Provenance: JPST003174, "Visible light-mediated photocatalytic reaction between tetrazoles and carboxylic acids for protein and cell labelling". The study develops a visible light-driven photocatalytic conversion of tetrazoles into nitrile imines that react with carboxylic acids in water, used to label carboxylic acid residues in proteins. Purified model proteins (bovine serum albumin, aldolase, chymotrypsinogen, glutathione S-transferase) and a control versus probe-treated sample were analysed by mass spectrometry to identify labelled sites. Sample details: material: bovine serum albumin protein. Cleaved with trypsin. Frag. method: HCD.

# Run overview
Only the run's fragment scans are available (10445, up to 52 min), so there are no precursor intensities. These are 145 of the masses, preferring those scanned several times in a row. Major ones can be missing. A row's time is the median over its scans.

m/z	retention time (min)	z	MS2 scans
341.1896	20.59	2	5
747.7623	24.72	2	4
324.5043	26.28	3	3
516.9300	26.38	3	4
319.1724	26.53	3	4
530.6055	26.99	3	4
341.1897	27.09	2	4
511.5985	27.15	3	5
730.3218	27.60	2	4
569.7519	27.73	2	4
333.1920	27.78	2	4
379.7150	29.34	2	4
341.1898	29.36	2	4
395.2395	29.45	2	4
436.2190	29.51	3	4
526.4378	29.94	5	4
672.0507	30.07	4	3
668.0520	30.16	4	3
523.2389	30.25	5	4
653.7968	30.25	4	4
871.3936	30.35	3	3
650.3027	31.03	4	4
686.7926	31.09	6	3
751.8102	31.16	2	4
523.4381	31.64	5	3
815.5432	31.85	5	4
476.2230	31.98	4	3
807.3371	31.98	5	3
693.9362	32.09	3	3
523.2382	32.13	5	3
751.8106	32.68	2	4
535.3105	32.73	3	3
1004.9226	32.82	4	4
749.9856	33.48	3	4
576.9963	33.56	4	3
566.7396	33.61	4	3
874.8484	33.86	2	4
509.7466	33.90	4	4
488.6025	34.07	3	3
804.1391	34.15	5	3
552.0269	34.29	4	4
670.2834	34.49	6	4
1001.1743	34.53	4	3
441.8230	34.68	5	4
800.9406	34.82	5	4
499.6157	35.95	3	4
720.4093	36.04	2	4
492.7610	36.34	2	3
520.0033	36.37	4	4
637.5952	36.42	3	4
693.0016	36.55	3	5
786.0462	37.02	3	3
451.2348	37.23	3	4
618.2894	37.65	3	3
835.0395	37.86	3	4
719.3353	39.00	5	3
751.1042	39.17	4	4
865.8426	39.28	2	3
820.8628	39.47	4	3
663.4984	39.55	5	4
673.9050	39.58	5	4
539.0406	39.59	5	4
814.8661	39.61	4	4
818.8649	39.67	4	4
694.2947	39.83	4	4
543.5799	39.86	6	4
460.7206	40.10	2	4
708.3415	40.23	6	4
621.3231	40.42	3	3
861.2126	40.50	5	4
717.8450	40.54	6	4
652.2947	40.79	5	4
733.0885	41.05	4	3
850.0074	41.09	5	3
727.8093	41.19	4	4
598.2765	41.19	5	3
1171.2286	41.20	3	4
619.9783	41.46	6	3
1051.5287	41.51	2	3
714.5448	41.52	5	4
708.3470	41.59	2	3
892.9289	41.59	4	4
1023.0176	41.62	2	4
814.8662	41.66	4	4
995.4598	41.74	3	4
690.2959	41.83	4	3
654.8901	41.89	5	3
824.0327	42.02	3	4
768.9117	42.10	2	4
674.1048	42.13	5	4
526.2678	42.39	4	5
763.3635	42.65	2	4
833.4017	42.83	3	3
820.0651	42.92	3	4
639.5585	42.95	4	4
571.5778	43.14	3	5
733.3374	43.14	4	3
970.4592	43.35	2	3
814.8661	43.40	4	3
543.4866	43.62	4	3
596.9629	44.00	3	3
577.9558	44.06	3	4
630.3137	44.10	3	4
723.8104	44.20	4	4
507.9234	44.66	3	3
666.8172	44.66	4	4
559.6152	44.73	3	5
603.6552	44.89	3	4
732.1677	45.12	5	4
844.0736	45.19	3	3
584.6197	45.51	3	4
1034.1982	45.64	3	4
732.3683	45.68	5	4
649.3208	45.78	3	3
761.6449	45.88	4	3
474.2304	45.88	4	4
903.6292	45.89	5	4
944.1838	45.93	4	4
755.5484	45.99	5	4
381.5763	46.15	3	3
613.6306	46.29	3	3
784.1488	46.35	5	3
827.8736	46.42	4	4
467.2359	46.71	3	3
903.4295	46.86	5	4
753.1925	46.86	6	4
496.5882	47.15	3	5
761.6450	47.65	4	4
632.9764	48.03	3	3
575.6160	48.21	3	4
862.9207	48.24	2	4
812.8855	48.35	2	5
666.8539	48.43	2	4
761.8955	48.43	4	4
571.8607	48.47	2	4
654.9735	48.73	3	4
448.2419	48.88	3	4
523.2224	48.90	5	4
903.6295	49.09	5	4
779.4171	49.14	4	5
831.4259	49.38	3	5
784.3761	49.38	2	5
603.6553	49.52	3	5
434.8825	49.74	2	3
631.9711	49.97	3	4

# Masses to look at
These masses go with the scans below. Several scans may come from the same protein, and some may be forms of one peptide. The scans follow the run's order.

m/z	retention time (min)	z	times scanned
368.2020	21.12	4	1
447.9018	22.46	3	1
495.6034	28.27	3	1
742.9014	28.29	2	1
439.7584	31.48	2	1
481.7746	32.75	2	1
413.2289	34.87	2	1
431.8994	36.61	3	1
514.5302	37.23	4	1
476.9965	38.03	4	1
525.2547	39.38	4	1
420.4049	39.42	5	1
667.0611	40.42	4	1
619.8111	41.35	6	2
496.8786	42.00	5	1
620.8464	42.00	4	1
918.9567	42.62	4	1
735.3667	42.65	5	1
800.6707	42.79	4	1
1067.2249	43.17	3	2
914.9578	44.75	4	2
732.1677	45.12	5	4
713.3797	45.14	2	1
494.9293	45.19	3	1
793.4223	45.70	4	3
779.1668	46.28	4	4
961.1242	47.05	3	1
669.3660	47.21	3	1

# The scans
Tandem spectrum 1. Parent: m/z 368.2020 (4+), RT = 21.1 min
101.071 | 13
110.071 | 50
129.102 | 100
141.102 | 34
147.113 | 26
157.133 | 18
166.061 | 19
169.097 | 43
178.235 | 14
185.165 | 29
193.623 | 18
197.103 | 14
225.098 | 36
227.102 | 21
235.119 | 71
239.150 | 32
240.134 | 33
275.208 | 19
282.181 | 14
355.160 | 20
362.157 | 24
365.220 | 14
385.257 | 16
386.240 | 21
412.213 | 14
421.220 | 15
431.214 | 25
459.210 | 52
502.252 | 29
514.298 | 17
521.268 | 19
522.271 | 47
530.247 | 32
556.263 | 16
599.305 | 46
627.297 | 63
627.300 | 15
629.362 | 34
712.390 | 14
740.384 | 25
ID: PHSHPALTPEQKK 99%
Explained peaks:
| m/z | ion |
|---|---|
| 101.071 | Q immonium |
| 110.071 | H immonium |
| 129.102 | y1-H2O |
| 147.113 | y1 |
| 193.623 | y3-NH3^2 |
| 235.119 | b2 |
| 275.208 | y2 |
| 282.181 | internal-PAL |
| 355.160 | internal-PEQ |
| 362.157 | internal-HSH |
| 385.257 | y3-H2O |
| 386.240 | y3-NH3 |
| 412.213 | b8-H2O^2 |
| 421.220 | b8^2 |
| 431.214 | a4 |
| 459.210 | b4 |
| 514.298 | y4-H2O |
| 556.263 | b5 |
| 599.305 | a6 |
| 627.300 | b6 |
| 629.362 | y5 |
| 712.390 | a7 |
| 740.384 | b7 |

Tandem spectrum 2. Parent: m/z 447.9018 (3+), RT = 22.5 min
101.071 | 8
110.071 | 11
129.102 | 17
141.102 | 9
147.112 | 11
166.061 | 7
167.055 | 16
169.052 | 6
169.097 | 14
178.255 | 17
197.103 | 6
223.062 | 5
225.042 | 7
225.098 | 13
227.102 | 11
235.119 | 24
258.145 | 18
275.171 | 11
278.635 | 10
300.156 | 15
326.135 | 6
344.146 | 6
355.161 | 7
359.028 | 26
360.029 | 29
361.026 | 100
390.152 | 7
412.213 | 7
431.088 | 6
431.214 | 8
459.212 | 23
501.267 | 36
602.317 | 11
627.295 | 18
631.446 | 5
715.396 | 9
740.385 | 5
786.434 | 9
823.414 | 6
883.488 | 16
Relative to scan 1, this peptide measures about 128.10 Da lighter. Shared peaks include that scan's b2, b4, b6, b7 and y1. Moved by the same mass: that scan's y5 to 501.267 (y4 here).
ID: PHSHPALTPEQK 99%
Explained peaks:
| m/z | ion |
|---|---|
| 101.071 | Q immonium |
| 110.071 | H immonium |
| 129.102 | y1-H2O |
| 147.112 | y1 |
| 235.119 | b2 |
| 258.145 | y2-NH3 |
| 275.171 | y2 |
| 278.635 | b5^2 |
| 355.161 | internal-PEQ |
| 412.213 | b8-H2O^2 |
| 431.214 | a4 |
| 459.212 | b4 |
| 501.267 | y4 |
| 602.317 | y5 |
| 627.295 | b6 |
| 715.396 | y6 |
| 740.385 | b7 |
| 786.434 | y7 |
| 823.414 | b8-H2O |
| 883.488 | y8 |

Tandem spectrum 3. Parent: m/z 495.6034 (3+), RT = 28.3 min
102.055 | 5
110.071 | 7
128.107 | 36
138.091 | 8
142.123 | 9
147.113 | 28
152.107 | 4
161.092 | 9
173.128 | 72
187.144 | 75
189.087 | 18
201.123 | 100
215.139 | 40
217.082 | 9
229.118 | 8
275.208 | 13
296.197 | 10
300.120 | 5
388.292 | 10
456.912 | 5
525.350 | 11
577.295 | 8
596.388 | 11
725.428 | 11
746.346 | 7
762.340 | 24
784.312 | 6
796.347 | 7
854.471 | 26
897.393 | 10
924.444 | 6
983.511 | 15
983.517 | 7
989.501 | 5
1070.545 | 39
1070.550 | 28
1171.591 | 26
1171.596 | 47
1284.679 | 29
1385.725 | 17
ID: VTLTSEEEAHLKK 99%
Explained peaks:
| m/z | ion |
|---|---|
| 102.055 | E immonium |
| 110.071 | H immonium |
| 147.113 | y1 |
| 161.092 | internal-TS-CO |
| 173.128 | a2 |
| 187.144 | internal-TL-CO |
| 189.087 | internal-TS |
| 201.123 | b2 |
| 215.139 | internal-TL |
| 217.082 | internal-SE |
| 275.208 | y2 |
| 296.197 | b3-H2O |
| 388.292 | y3 |
| 525.350 | y4 |
| 577.295 | y10-H2O^2 |
| 596.388 | y5 |
| 725.428 | y6 |
| 854.471 | y7 |
| 983.517 | y8 |
| 1070.550 | y9 |
| 1171.596 | y10 |
| 1284.679 | y11 |
| 1385.725 | y12 |

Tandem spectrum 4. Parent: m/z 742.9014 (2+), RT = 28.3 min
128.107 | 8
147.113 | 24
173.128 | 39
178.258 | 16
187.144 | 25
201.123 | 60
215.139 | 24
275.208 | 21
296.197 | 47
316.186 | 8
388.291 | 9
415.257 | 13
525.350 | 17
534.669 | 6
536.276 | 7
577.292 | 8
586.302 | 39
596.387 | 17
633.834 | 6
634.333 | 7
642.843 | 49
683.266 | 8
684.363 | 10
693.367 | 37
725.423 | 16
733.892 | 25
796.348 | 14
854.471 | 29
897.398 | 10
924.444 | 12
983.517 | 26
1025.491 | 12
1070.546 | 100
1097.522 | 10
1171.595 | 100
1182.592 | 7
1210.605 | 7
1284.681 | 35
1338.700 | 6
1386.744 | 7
Same neutral mass as scan 3, at another charge and at about the same time. Shared peaks include that scan's y4, y5, y6, y7, y8, y9, y10 and y11.
ID: VTLTSEEEAHLKK 99%
Explained peaks:
| m/z | ion |
|---|---|
| 147.113 | y1 |
| 173.128 | a2 |
| 187.144 | internal-TL-CO |
| 201.123 | b2 |
| 215.139 | internal-TL |
| 275.208 | y2 |
| 296.197 | b3-H2O |
| 316.186 | internal-TLT |
| 388.291 | y3 |
| 415.257 | b4 |
| 525.350 | y4 |
| 577.292 | y10-H2O^2 |
| 586.302 | y10^2 |
| 596.387 | y5 |
| 633.834 | y11-H2O^2 |
| 634.333 | y11-NH3^2 |
| 642.843 | y11^2 |
| 684.363 | y12-H2O^2 |
| 693.367 | y12^2 |
| 725.423 | y6 |
| 733.892 | parent-H2O^2 |
| 854.471 | y7 |
| 983.517 | y8 |
| 1070.546 | y9 |
| 1171.595 | y10 |
| 1182.592 | a11 |
| 1210.605 | b11 |
| 1284.681 | y11 |
| 1338.700 | b12 |

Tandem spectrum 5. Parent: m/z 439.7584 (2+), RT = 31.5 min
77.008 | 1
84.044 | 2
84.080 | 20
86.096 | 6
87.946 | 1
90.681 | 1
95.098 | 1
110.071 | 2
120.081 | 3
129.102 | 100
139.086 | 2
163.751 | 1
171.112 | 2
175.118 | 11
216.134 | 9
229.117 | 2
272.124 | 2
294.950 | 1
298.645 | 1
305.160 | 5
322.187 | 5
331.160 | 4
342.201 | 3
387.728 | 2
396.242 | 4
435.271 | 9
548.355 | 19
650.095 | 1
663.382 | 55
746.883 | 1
ID: KSVEIFR 90%
Explained peaks:
| m/z | ion |
|---|---|
| 84.044 | E-H2O immonium |
| 84.080 | K-NH3 immonium |
| 86.096 | L/I immonium |
| 120.081 | F immonium |
| 175.118 | y1 |
| 216.134 | b2 |
| 305.160 | y2-NH3 |
| 322.187 | y2 |
| 342.201 | internal-VEI |
| 435.271 | y3 |
| 663.382 | y5 |

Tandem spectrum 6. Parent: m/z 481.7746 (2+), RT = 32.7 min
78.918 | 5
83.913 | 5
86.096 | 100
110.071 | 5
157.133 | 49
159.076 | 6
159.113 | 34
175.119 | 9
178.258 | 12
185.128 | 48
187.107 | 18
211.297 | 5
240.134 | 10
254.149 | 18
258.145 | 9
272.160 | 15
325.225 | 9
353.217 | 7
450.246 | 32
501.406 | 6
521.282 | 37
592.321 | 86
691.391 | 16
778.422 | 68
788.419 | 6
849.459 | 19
ID: LASVAAGAFR 99%
Explained peaks:
| m/z | ion |
|---|---|
| 86.096 | L/I immonium |
| 157.133 | a2 |
| 159.076 | internal-AS |
| 159.113 | internal-SV-CO |
| 175.119 | y1 |
| 185.128 | b2 |
| 187.107 | internal-SV |
| 240.134 | internal-ASV-H2O |
| 254.149 | b3-H2O |
| 258.145 | internal-ASV |
| 272.160 | b3 |
| 353.217 | b4-H2O |
| 450.246 | y4 |
| 521.282 | y5 |
| 592.321 | y6 |
| 691.391 | y7 |
| 778.422 | y8 |
| 788.419 | b9 |
| 849.459 | y9 |

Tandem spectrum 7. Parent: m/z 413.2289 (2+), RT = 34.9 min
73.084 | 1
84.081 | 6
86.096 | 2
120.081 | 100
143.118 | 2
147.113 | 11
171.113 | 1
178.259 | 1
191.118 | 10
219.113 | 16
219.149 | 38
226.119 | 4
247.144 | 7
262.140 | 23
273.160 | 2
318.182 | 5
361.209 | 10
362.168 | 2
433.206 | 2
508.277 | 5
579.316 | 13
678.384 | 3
ID: FVGFLDK 55%
Explained peaks:
| m/z | ion |
|---|---|
| 84.081 | K-NH3 immonium |
| 86.096 | L/I immonium |
| 120.081 | F immonium |
| 147.113 | y1 |
| 219.149 | a2 |
| 247.144 | b2 |
| 262.140 | y2 |
| 318.182 | internal-GFL |
| 433.206 | internal-GFLD |
| 579.316 | y5 |
| 678.384 | y6 |

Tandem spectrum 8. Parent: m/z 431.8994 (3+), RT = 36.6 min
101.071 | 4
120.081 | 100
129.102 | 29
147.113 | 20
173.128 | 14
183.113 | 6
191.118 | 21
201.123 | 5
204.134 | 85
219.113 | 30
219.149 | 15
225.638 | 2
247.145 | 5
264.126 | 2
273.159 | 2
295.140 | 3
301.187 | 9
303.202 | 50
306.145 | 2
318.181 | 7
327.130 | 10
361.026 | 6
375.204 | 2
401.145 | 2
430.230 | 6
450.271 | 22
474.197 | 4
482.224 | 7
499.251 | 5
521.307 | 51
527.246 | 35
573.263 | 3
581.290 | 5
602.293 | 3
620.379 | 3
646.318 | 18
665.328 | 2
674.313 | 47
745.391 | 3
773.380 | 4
ID: TVMENVVAFVGK 75%
Explained peaks:
| m/z | ion |
|---|---|
| 120.081 | F immonium |
| 129.102 | y1-H2O |
| 147.113 | y1 |
| 173.128 | a2 |
| 183.113 | b2-H2O |
| 191.118 | internal-AF-CO |
| 201.123 | b2 |
| 204.134 | y2 |
| 219.113 | internal-AF |
| 219.149 | internal-FV-CO |
| 225.638 | y4^2 |
| 247.145 | internal-FV |
| 303.202 | y3 |
| 318.181 | internal-VAF |
| 375.204 | internal-AFVG |
| 450.271 | y4 |
| 521.307 | y5 |
| 620.379 | y6 |
| 646.318 | a6 |
| 674.313 | b6 |
| 745.391 | a7 |
| 773.380 | b7 |

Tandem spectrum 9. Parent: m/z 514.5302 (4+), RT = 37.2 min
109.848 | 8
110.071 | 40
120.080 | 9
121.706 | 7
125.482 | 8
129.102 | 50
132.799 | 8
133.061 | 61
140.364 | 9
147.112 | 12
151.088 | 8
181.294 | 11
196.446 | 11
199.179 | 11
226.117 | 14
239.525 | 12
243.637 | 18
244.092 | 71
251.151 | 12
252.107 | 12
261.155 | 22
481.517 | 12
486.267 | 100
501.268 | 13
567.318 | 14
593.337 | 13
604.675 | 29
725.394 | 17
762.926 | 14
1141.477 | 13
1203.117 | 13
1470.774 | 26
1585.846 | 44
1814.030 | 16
ID: DQLIHNLLKEEHVPQNK 90%
Explained peaks:
| m/z | ion |
|---|---|
| 110.071 | H immonium |
| 129.102 | y1-H2O |
| 147.112 | y1 |
| 226.117 | internal-PQ |
| 243.637 | y4^2 |
| 244.092 | b2 |
| 251.151 | internal-IH |
| 252.107 | internal-HN |
| 261.155 | y2 |
| 486.267 | y4 |
| 604.675 | y15^3 |
| 1470.774 | b12 |
| 1585.846 | y13 |

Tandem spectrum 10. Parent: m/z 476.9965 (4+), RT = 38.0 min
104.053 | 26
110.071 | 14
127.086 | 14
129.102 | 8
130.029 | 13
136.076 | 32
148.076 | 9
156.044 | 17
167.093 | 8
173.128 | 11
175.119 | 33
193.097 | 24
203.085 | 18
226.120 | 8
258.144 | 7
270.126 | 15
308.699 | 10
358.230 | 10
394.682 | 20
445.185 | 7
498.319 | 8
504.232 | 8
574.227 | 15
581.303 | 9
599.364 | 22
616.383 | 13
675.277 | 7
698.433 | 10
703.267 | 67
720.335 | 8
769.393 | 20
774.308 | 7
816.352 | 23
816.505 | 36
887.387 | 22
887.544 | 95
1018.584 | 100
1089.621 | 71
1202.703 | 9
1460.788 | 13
ID: (+57.02)-YSHEEIAMATVTALRR 65%; else YSH(+57.02)EEIAMATVTALRR 5%
These differ only in where the modification sits.
Explained peaks for the leading candidate:
| m/z | ion |
|---|---|
| 104.053 | M immonium |
| 110.071 | H immonium |
| 136.076 | Y immonium |
| 175.119 | y1 |
| 193.097 | a1 |
| 203.085 | internal-AM |
| 308.699 | y5^2 |
| 358.230 | y6^2 |
| 445.185 | b3 |
| 498.319 | y4-NH3 |
| 574.227 | b4 |
| 599.364 | y5-NH3 |
| 616.383 | y5 |
| 675.277 | a5 |
| 698.433 | y6-NH3 |
| 703.267 | b5 |
| 816.352 | b6 |
| 816.505 | y7 |
| 887.387 | b7 |
| 887.544 | y8 |
| 1018.584 | y9 |
| 1089.621 | y10 |
| 1202.703 | y11 |
| 1460.788 | y13 |

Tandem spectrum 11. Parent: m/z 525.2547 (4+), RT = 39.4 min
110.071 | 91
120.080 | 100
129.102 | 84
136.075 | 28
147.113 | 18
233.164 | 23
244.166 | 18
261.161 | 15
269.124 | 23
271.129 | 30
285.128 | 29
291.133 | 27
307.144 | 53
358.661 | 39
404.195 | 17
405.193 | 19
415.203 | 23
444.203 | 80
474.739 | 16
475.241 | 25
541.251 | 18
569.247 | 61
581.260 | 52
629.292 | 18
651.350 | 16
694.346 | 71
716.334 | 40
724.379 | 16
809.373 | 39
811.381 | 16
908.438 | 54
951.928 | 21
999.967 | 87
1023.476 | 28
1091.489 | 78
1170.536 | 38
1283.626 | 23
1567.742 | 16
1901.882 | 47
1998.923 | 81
ID: VPGNYHFLFDVDLHHC(+57.02)K 99%
Explained peaks:
| m/z | ion |
|---|---|
| 110.071 | H immonium |
| 120.080 | F immonium |
| 129.102 | y1-H2O |
| 136.075 | Y immonium |
| 147.113 | y1 |
| 233.164 | internal-FL-CO |
| 261.161 | internal-FL |
| 269.124 | internal-PGN |
| 291.133 | y4^2 |
| 307.144 | y2 |
| 405.193 | y6^2 |
| 444.203 | y3 |
| 569.247 | internal-PGNYH |
| 581.260 | y4 |
| 694.346 | y5 |
| 809.373 | y6 |
| 908.438 | y7 |
| 999.967 | y16^2 |
| 1023.476 | y8 |
| 1170.536 | y9 |
| 1283.626 | y10 |
| 1567.742 | y12 |
| 1901.882 | y15 |
| 1998.923 | y16 |

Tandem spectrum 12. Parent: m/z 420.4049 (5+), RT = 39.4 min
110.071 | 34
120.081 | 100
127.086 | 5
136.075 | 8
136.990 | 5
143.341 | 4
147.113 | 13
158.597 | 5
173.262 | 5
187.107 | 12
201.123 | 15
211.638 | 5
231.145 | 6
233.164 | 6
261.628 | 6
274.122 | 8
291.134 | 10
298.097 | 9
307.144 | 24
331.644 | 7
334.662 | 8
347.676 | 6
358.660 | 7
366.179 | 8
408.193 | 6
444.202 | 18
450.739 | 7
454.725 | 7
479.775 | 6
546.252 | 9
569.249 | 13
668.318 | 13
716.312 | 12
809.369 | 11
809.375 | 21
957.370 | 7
Same neutral mass as scan 11, in a different charge state and at about the same time. Shared peaks include scan 11's y1, y2, y3, y4^2 and y6.
ID: VPGNYHFLFDVDLHHC(+57.02)K 99%
Explained peaks:
| m/z | ion |
|---|---|
| 110.071 | H immonium |
| 120.081 | F immonium |
| 136.075 | Y immonium |
| 147.113 | y1 |
| 291.134 | y4^2 |
| 298.097 | internal-HC(+57.02) |
| 307.144 | y2 |
| 334.662 | b6^2 |
| 347.676 | y5^2 |
| 366.179 | internal-DLH |
| 408.193 | b7^2 |
| 444.202 | y3 |
| 454.725 | y7^2 |
| 569.249 | internal-PGNYH |
| 668.318 | b6 |
| 716.312 | internal-PGNYHF |
| 809.375 | y6 |

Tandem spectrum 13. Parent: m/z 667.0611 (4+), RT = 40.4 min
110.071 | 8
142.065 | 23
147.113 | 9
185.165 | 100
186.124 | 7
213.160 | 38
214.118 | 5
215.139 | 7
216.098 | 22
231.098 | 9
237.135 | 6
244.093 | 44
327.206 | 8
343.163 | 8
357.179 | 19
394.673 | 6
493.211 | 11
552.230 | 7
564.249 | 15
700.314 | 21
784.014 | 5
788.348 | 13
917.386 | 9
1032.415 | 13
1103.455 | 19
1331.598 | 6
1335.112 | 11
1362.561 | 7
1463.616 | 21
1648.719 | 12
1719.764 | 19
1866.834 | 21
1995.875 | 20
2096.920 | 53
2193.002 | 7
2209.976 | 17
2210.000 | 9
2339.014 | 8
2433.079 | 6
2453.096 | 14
ID: unassigned

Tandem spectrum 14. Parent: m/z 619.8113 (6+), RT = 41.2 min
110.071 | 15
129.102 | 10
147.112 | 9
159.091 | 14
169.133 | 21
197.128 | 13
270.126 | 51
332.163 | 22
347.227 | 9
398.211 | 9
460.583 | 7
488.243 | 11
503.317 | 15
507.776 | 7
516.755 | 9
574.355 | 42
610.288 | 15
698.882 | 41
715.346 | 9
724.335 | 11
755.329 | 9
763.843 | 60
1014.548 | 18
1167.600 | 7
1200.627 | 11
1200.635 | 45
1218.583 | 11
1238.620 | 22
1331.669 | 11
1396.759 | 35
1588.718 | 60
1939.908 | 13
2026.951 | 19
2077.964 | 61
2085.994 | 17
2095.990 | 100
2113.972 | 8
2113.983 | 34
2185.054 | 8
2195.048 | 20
ID: unidentified

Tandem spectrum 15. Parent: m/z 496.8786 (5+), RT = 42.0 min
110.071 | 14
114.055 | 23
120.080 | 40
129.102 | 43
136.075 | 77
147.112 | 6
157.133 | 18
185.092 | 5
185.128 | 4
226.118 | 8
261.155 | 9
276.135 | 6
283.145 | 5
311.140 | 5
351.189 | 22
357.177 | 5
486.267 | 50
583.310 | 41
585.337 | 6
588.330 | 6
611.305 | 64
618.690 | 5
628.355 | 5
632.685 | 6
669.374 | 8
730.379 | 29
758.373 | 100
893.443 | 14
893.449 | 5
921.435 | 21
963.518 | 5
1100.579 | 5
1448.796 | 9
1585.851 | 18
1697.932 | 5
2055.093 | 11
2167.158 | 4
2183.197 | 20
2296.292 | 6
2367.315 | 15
Against scan 9, this peptide measures about 425.26 Da heavier. The peaks in common include that scan's y1, y2, y4 and y13.
ID: (+42.01)-AALKDQLIHNLLKEEHVPQNK 98%
Explained peaks:
| m/z | ion |
|---|---|
| 110.071 | H immonium |
| 114.055 | b1 |
| 129.102 | y1-H2O |
| 147.112 | y1 |
| 185.092 | b2 |
| 261.155 | y2 |
| 357.177 | internal-DQL |
| 486.267 | y4 |
| 585.337 | y5 |
| 632.685 | b16^3 |
| 1448.796 | y12 |
| 1585.851 | y13 |
| 2055.093 | y17 |
| 2183.197 | y18 |
| 2296.292 | y19 |
| 2367.315 | y20 |

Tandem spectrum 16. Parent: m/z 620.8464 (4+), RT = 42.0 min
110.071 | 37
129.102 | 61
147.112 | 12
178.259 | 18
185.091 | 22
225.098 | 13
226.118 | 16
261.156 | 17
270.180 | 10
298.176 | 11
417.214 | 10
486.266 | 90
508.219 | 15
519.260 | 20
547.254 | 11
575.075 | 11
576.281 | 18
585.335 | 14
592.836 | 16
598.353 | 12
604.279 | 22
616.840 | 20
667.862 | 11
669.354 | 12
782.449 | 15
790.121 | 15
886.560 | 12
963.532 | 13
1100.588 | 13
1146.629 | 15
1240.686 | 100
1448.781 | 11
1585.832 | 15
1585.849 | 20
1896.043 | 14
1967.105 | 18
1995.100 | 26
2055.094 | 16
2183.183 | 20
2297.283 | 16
Same neutral mass as scan 15, at another charge and at about the same time. The peaks in common include scan 15's y1, y2, y4, y5, y12, y13, y17 and y18.
ID: (+42.01)-AALKDQLIHNLLKEEHVPQNK 99%
Explained peaks:
| m/z | ion |
|---|---|
| 110.071 | H immonium |
| 129.102 | y1-H2O |
| 147.112 | y1 |
| 185.091 | b2 |
| 226.118 | internal-PQ |
| 261.156 | y2 |
| 270.180 | a3 |
| 298.176 | b3 |
| 417.214 | y7-H2O^2 |
| 486.266 | y4 |
| 585.335 | y5 |
| 669.354 | b6 |
| 1146.629 | b10 |
| 1240.686 | parent^2 |
| 1448.781 | y12 |
| 1585.849 | y13 |
| 1896.043 | b16 |
| 1967.105 | a17 |
| 1995.100 | b17 |
| 2055.094 | y17 |
| 2183.183 | y18 |

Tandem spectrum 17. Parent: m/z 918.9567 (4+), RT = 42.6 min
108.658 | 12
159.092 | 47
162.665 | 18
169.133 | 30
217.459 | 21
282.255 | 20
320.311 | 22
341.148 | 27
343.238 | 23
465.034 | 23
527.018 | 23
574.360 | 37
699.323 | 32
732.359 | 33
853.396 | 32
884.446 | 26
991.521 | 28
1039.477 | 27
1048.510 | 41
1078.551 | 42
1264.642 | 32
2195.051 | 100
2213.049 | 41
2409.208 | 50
ID: LGVHALSC(+57.02)HGWILGEHGDSSVPVWSGM(+15.99)NVAGVSLK 60%
Explained peaks:
| m/z | ion |
|---|---|
| 159.092 | W immonium |
| 574.360 | y6 |
| 884.446 | b16^2 |
| 991.521 | y10 |
| 1048.510 | b20-H2O^2 |
| 1078.551 | y11 |
| 1264.642 | y12 |
| 2195.051 | b21-H2O |
| 2213.049 | b21 |
| 2409.208 | b23 |

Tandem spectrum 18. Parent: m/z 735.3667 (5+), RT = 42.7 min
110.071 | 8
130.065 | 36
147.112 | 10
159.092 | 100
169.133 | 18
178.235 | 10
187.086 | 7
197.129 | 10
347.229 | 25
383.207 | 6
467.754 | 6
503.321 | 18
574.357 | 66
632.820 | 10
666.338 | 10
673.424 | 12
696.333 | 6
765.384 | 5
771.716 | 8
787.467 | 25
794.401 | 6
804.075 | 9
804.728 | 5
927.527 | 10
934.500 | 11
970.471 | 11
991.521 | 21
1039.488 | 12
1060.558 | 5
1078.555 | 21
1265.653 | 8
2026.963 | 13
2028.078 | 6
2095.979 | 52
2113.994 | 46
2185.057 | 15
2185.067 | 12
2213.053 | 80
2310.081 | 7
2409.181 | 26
ID: LGVHALSC(+57.02)HGWILGEHGDSSVPVWSGM(+15.99)NVAGVSLK 90%
Explained peaks:
| m/z | ion |
|---|---|
| 110.071 | H immonium |
| 147.112 | y1 |
| 159.092 | W immonium |
| 169.133 | internal-VP-CO |
| 197.129 | internal-VP |
| 347.229 | y3 |
| 383.207 | internal-PVW |
| 467.754 | y9^2 |
| 503.321 | y5 |
| 574.357 | y6 |
| 632.820 | y12^2 |
| 666.338 | b12^2 |
| 673.424 | y7 |
| 787.467 | y8 |
| 927.527 | y10-CH4SO |
| 934.500 | y9 |
| 970.471 | b18^2 |
| 991.521 | y10 |
| 1060.558 | y11-H2O |
| 1078.555 | y11 |
| 2026.963 | b19 |
| 2095.979 | b20-H2O |
| 2113.994 | b20 |
| 2185.057 | a21 |
| 2213.053 | b21 |
| 2310.081 | b22 |
| 2409.181 | b23 |

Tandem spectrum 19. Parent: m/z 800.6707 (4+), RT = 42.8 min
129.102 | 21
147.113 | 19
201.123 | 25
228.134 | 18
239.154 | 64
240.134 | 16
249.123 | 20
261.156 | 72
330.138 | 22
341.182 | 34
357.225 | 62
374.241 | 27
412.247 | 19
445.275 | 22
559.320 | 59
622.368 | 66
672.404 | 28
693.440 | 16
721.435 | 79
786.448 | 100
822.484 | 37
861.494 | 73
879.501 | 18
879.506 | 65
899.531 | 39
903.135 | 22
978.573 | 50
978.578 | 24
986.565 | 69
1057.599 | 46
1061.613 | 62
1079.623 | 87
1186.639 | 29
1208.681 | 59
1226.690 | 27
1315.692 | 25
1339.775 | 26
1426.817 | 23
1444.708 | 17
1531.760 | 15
ID: RTVPPAVTGVTFLSGGQSEEEASINLNAINK 99%
Explained peaks:
| m/z | ion |
|---|---|
| 129.102 | y1-H2O |
| 147.113 | y1 |
| 201.123 | internal-TV |
| 228.134 | internal-IN |
| 249.123 | internal-TF |
| 261.156 | y2 |
| 330.138 | internal-SGGQ |
| 357.225 | b3 |
| 374.241 | y3 |
| 445.275 | y4 |
| 559.320 | y5 |
| 622.368 | b6 |
| 672.404 | y6 |
| 693.440 | a7 |
| 721.435 | b7 |
| 786.448 | y7 |
| 822.484 | b8 |
| 861.494 | b9-H2O |
| 879.506 | b9 |
| 899.531 | y8 |
| 978.573 | b10 |
| 986.565 | y9 |
| 1057.599 | y10 |
| 1061.613 | b11-H2O |
| 1079.623 | b11 |
| 1186.639 | y11 |
| 1208.681 | b12-H2O |
| 1226.690 | b12 |
| 1315.692 | y12 |
| 1339.775 | b13 |
| 1426.817 | b14 |
| 1531.760 | y14 |

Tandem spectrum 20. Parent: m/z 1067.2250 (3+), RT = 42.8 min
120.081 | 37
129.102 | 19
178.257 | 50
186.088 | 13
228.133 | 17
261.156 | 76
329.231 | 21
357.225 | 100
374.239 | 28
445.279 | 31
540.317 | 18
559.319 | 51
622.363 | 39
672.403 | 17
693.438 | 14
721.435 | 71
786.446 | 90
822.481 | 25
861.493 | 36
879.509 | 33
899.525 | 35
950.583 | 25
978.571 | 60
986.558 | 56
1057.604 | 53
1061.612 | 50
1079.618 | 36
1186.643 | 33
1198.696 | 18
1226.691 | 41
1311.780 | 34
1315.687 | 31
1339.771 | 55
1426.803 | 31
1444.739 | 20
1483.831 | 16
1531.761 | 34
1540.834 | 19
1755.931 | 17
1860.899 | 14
Same neutral mass as scan 19, in a different charge state and at about the same time. Shared peaks include scan 19's y6, y7, y8, y9, y10, y11, y12 and y14.
ID: RTVPPAVTGVTFLSGGQSEEEASINLNAINK 99%
Explained peaks:
| m/z | ion |
|---|---|
| 120.081 | F immonium |
| 129.102 | y1-H2O |
| 186.088 | internal-GQ |
| 228.133 | internal-IN |
| 261.156 | y2 |
| 329.231 | a3 |
| 357.225 | b3 |
| 374.239 | y3 |
| 445.279 | y4 |
| 540.317 | b11^2 |
| 559.319 | y5 |
| 622.363 | b6 |
| 672.403 | y6 |
| 693.438 | a7 |
| 721.435 | b7 |
| 786.446 | y7 |
| 822.481 | b8 |
| 861.493 | b9-H2O |
| 879.509 | b9 |
| 899.525 | y8 |
| 950.583 | a10 |
| 978.571 | b10 |
| 986.558 | y9 |
| 1057.604 | y10 |
| 1061.612 | b11-H2O |
| 1079.618 | b11 |
| 1186.643 | y11 |
| 1198.696 | a12 |
| 1226.691 | b12 |
| 1311.780 | a13 |
| 1315.687 | y12 |
| 1339.771 | b13 |
| 1426.803 | b14 |
| 1444.739 | y13 |
| 1483.831 | b15 |
| 1531.761 | y14 |
| 1540.834 | b16 |
| 1755.931 | b18 |
| 1860.899 | y18 |

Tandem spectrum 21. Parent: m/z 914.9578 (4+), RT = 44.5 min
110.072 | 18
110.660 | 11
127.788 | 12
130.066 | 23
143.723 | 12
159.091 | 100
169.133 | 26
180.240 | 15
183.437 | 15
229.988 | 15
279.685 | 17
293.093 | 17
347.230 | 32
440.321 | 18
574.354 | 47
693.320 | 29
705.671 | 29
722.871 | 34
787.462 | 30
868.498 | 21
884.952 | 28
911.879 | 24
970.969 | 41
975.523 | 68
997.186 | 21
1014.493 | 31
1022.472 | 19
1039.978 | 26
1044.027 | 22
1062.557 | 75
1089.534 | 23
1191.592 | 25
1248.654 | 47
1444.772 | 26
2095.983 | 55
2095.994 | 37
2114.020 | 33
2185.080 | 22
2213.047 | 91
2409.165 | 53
Compared with scan 18, the neutral mass is about 16.00 Da lighter. Shared peaks include scan 18's b21, b23, y3, y6 and y8. Moved by the same mass: that scan's y10 to 975.523, y11 to 1062.557.
ID: LGVHALSC(+57.02)HGWILGEHGDSSVPVWSGMNVAGVSLK 90%
Explained peaks:
| m/z | ion |
|---|---|
| 110.072 | H immonium |
| 159.091 | W immonium |
| 347.230 | y3 |
| 574.354 | y6 |
| 722.871 | b13^2 |
| 787.462 | y8 |
| 975.523 | y10 |
| 1014.493 | b10-H2O |
| 1062.557 | y11 |
| 2095.983 | b20-H2O |
| 2213.047 | b21 |
| 2409.165 | b23 |

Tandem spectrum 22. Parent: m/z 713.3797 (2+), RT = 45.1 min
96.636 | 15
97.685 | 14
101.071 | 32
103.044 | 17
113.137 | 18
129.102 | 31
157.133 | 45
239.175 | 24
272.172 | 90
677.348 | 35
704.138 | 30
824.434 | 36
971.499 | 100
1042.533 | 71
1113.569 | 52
ID: AIQAAFFYLEPR 90%
Explained peaks:
| m/z | ion |
|---|---|
| 101.071 | Q immonium |
| 157.133 | a2 |
| 272.172 | y2 |
| 824.434 | y6 |
| 971.499 | y7 |
| 1042.533 | y8 |
| 1113.569 | y9 |

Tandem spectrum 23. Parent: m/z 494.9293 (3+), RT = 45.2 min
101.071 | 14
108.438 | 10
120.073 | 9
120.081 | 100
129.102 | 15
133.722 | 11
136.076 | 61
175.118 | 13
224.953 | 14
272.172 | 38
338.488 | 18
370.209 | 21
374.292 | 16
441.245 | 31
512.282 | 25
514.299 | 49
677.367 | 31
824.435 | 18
ID: (+57.02)-AIQAAFFYLEPR 75%
Explained peaks:
| m/z | ion |
|---|---|
| 101.071 | a1 |
| 120.081 | F immonium |
| 136.076 | Y immonium |
| 175.118 | y1 |
| 272.172 | y2 |
| 370.209 | b3 |
| 441.245 | b4 |
| 512.282 | b5 |
| 514.299 | y4 |
| 677.367 | y5 |
| 824.435 | y6 |

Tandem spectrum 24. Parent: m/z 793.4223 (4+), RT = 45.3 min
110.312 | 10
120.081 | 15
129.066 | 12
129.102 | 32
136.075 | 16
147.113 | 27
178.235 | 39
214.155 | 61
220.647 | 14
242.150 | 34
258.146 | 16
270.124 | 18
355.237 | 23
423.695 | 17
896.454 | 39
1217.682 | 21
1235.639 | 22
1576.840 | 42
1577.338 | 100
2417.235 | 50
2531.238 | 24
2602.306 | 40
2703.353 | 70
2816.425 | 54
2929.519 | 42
ID: QLLLTADDRVNPC(+57.02)IGGVILFH(+57.02)ETLYQK 25%; else QLLLTADDRVNPC(+57.02)IGGVILFHE(+57.02)TLYQK 10%
These differ only in where the modification sits.
Explained peaks for the leading candidate:
| m/z | ion |
|---|---|
| 120.081 | F immonium |
| 129.102 | y1-H2O |
| 136.075 | Y immonium |
| 147.113 | y1 |
| 214.155 | a2 |
| 242.150 | b2 |
| 258.146 | y2-NH3 |
| 355.237 | b3 |
| 1235.639 | y9 |
| 2602.306 | y22 |
| 2703.353 | y23 |
| 2816.425 | y24 |
| 2929.519 | y25 |

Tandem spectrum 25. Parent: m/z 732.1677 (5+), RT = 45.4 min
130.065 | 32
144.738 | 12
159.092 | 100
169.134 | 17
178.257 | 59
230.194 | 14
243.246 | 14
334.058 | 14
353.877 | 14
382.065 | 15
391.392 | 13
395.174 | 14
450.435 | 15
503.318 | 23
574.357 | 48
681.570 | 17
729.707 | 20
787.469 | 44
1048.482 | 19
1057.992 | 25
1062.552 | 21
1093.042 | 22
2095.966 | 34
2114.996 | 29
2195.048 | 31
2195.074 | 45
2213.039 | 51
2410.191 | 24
The same neutral mass as scan 21, in a different charge state. Recurring here: scan 21's b21, y6, y8 and y11.
ID: LGVHALSC(+57.02)HGWILGEHGDSSVPVWSGMNVAGVSLK 60%
Explained peaks:
| m/z | ion |
|---|---|
| 159.092 | W immonium |
| 503.318 | y5 |
| 574.357 | y6 |
| 787.469 | y8 |
| 1048.482 | b20-H2O^2 |
| 1062.552 | y11 |
| 2095.966 | b20-H2O |
| 2195.048 | b21-H2O |
| 2213.039 | b21 |

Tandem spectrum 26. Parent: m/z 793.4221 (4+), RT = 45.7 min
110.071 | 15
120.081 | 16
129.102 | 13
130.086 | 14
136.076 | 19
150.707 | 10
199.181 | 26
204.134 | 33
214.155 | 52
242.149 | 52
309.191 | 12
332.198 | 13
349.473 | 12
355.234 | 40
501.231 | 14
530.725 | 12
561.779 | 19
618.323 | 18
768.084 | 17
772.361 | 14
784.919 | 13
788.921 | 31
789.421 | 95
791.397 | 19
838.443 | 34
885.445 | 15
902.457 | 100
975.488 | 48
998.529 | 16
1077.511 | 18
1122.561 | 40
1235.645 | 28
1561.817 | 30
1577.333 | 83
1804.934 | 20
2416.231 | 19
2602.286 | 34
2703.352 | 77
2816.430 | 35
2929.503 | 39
ID: none found

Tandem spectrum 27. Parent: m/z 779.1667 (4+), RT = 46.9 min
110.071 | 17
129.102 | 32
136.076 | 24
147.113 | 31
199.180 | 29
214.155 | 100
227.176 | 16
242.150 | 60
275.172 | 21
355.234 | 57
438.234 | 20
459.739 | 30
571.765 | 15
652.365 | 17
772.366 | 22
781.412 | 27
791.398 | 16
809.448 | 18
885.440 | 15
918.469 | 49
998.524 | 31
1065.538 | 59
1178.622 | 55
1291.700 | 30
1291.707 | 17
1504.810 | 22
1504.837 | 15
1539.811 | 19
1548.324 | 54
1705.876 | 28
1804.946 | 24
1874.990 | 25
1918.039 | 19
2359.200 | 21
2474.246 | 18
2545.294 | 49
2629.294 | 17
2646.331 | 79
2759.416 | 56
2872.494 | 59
ID: QLLLTADDRVNPC(+57.02)IGGVILFHETLYQK 99%
Explained peaks:
| m/z | ion |
|---|---|
| 110.071 | H immonium |
| 129.102 | y1-H2O |
| 136.076 | Y immonium |
| 147.113 | y1 |
| 199.180 | internal-LL-CO |
| 214.155 | a2 |
| 227.176 | internal-LL |
| 242.150 | b2 |
| 275.172 | y2 |
| 355.234 | b3 |
| 438.234 | y3 |
| 459.739 | y7^2 |
| 652.365 | y5 |
| 781.412 | y6 |
| 809.448 | y14^2 |
| 918.469 | y7 |
| 1065.538 | y8 |
| 1178.622 | y9 |
| 1291.707 | y10 |
| 1504.810 | y13 |
| 1705.876 | b16-H2O |
| 1804.946 | b17-H2O |
| 1874.990 | y16 |
| 1918.039 | b18-H2O |
| 2359.200 | y20 |
| 2474.246 | y21 |
| 2545.294 | y22 |
| 2629.294 | y23-NH3 |
| 2646.331 | y23 |
| 2759.416 | y24 |
| 2872.494 | y25 |

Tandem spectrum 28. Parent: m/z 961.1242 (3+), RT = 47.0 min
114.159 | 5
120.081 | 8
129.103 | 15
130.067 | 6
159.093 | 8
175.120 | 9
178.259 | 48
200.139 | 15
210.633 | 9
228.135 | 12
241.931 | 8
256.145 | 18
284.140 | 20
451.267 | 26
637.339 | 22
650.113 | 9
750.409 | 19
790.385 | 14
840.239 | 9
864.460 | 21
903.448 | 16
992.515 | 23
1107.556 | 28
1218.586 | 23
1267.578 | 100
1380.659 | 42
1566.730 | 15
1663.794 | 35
ID: NLKDGFDISNNPWIC(+57.02)DQNLADLYR 99%
Explained peaks:
| m/z | ion |
|---|---|
| 120.081 | F immonium |
| 159.093 | W immonium |
| 175.120 | y1 |
| 200.139 | a2 |
| 228.135 | b2 |
| 256.145 | internal-PW-CO |
| 284.140 | internal-PW |
| 451.267 | y3 |
| 637.339 | y5 |
| 750.409 | y6 |
| 790.385 | b7 |
| 864.460 | y7 |
| 903.448 | b8 |
| 992.515 | y8 |
| 1107.556 | y9 |
| 1218.586 | b11 |
| 1267.578 | y10 |
| 1380.659 | y11 |
| 1566.730 | y12 |
| 1663.794 | y13 |

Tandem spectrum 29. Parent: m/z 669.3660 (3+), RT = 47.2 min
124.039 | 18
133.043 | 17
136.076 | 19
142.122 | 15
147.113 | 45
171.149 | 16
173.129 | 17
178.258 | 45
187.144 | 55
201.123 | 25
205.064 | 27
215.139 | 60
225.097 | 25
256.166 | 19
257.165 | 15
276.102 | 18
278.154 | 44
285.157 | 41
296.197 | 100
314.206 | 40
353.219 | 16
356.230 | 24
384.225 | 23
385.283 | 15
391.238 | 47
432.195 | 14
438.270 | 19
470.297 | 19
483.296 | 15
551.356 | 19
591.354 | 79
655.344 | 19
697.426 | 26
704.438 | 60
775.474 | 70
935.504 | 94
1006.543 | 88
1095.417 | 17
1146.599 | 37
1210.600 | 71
ID: ITVVGVGAVGM(+15.99)AC(+57.02)AISILMK 99%
Explained peaks:
| m/z | ion |
|---|---|
| 133.043 | C(cam) immonium |
| 147.113 | y1 |
| 173.129 | internal-TV-CO |
| 187.144 | a2 |
| 201.123 | internal-TV |
| 205.064 | internal-GM(+15.99) |
| 215.139 | b2 |
| 256.166 | internal-VVG |
| 276.102 | internal-GM(+15.99)A |
| 278.154 | y2 |
| 285.157 | internal-GVGA |
| 296.197 | b3-H2O |
| 314.206 | b3 |
| 391.238 | y3 |
| 470.297 | b5 |
| 551.356 | b6-H2O |
| 591.354 | y5 |
| 655.344 | y12^2 |
| 697.426 | b8 |
| 704.438 | y6 |
| 775.474 | y7 |
| 935.504 | y8 |
| 1006.543 | y9 |
| 1146.599 | y11-CH4SO |
| 1210.600 | y11 |

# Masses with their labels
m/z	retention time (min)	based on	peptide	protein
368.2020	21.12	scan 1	PHSHPALTPEQKK	ALDOA
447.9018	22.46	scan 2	PHSHPALTPEQK	ALDOA
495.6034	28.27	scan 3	VTLTSEEEAHLKK	LDHA
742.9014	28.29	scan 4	VTLTSEEEAHLKK	LDHA
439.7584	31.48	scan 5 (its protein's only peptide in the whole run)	KSVEIFR	Uncharacterized protein (G1U6S3) (rests on one peptide)
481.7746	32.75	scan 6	LASVAAGAFR	LRG1
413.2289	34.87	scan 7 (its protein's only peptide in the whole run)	FVGFLDK (uncertain)	Uncharacterized protein C1orf141 homolog (Q2KIL1), if the peptide is right (rests on one peptide)
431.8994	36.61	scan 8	TVMENVVAFVGK (uncertain)	-
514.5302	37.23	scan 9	DQLIHNLLKEEHVPQNK	LDHA
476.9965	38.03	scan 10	(+57.02)-YSHEEIAMATVTALRR (uncertain)	ALDOA, if the peptide is right
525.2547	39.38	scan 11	VPGNYHFLFDVDLHHC(+57.02)K	Protein HP-20 homolog (Q2KIT0)
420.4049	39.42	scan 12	VPGNYHFLFDVDLHHC(+57.02)K	Protein HP-20 homolog (Q2KIT0)
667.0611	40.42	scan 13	not assigned	-
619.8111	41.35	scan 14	not assigned	-
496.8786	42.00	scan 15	(+42.01)-AALKDQLIHNLLKEEHVPQNK	LDHA
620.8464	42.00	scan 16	(+42.01)-AALKDQLIHNLLKEEHVPQNK	LDHA
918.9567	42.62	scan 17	LGVHALSC(+57.02)HGWILGEHGDSSVPVWSGM(+15.99)NVAGVSLK (uncertain)	LDHA, if the peptide is right
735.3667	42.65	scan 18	LGVHALSC(+57.02)HGWILGEHGDSSVPVWSGM(+15.99)NVAGVSLK	LDHA
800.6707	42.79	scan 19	RTVPPAVTGVTFLSGGQSEEEASINLNAINK	ALDOA
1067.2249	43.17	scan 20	RTVPPAVTGVTFLSGGQSEEEASINLNAINK	ALDOA
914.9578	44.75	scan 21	LGVHALSC(+57.02)HGWILGEHGDSSVPVWSGMNVAGVSLK	LDHA
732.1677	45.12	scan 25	LGVHALSC(+57.02)HGWILGEHGDSSVPVWSGMNVAGVSLK (uncertain)	LDHA, if the peptide is right
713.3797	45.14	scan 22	AIQAAFFYLEPR	ORM1
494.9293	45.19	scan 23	(+57.02)-AIQAAFFYLEPR (uncertain)	ORM1, if the peptide is right
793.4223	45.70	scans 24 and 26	QLLLTADDRVNPC(+57.02)IGGVILFH(+57.02)ETLYQK (only a guess)	ALDOA, if the peptide is right
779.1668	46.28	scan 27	QLLLTADDRVNPC(+57.02)IGGVILFHETLYQK	ALDOA
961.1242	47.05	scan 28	NLKDGFDISNNPWIC(+57.02)DQNLADLYR	LRG1
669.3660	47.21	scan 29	ITVVGVGAVGM(+15.99)AC(+57.02)AISILMK	LDHA

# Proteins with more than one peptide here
- Scans 1, 2, 19, 20 and 27: 4 peptides of Fructose-bisphosphate aldolase A (ALDOA, P00883, Oryctolagus cuniculus). These scans cover residues 2-14, 61-87 and 259-289 of its 364 residues. Scans 10 and 24 may belong here too.
- Scans 3, 4, 9, 15, 16, 18, 21 and 29: 5 peptides of L-lactate dehydrogenase A chain (LDHA, P13491, Oryctolagus cuniculus). These scans cover residues 2-42, 178-212 and 306-318 of its 332 residues. Scans 17 and 25 may belong here too.
- Scans 6 and 28: 2 peptides of Leucine rich alpha-2-glycoprotein 1 (LRG1, A0AAA9TBW3). These scans cover residues 260-269 and 301-324 of its 359 residues.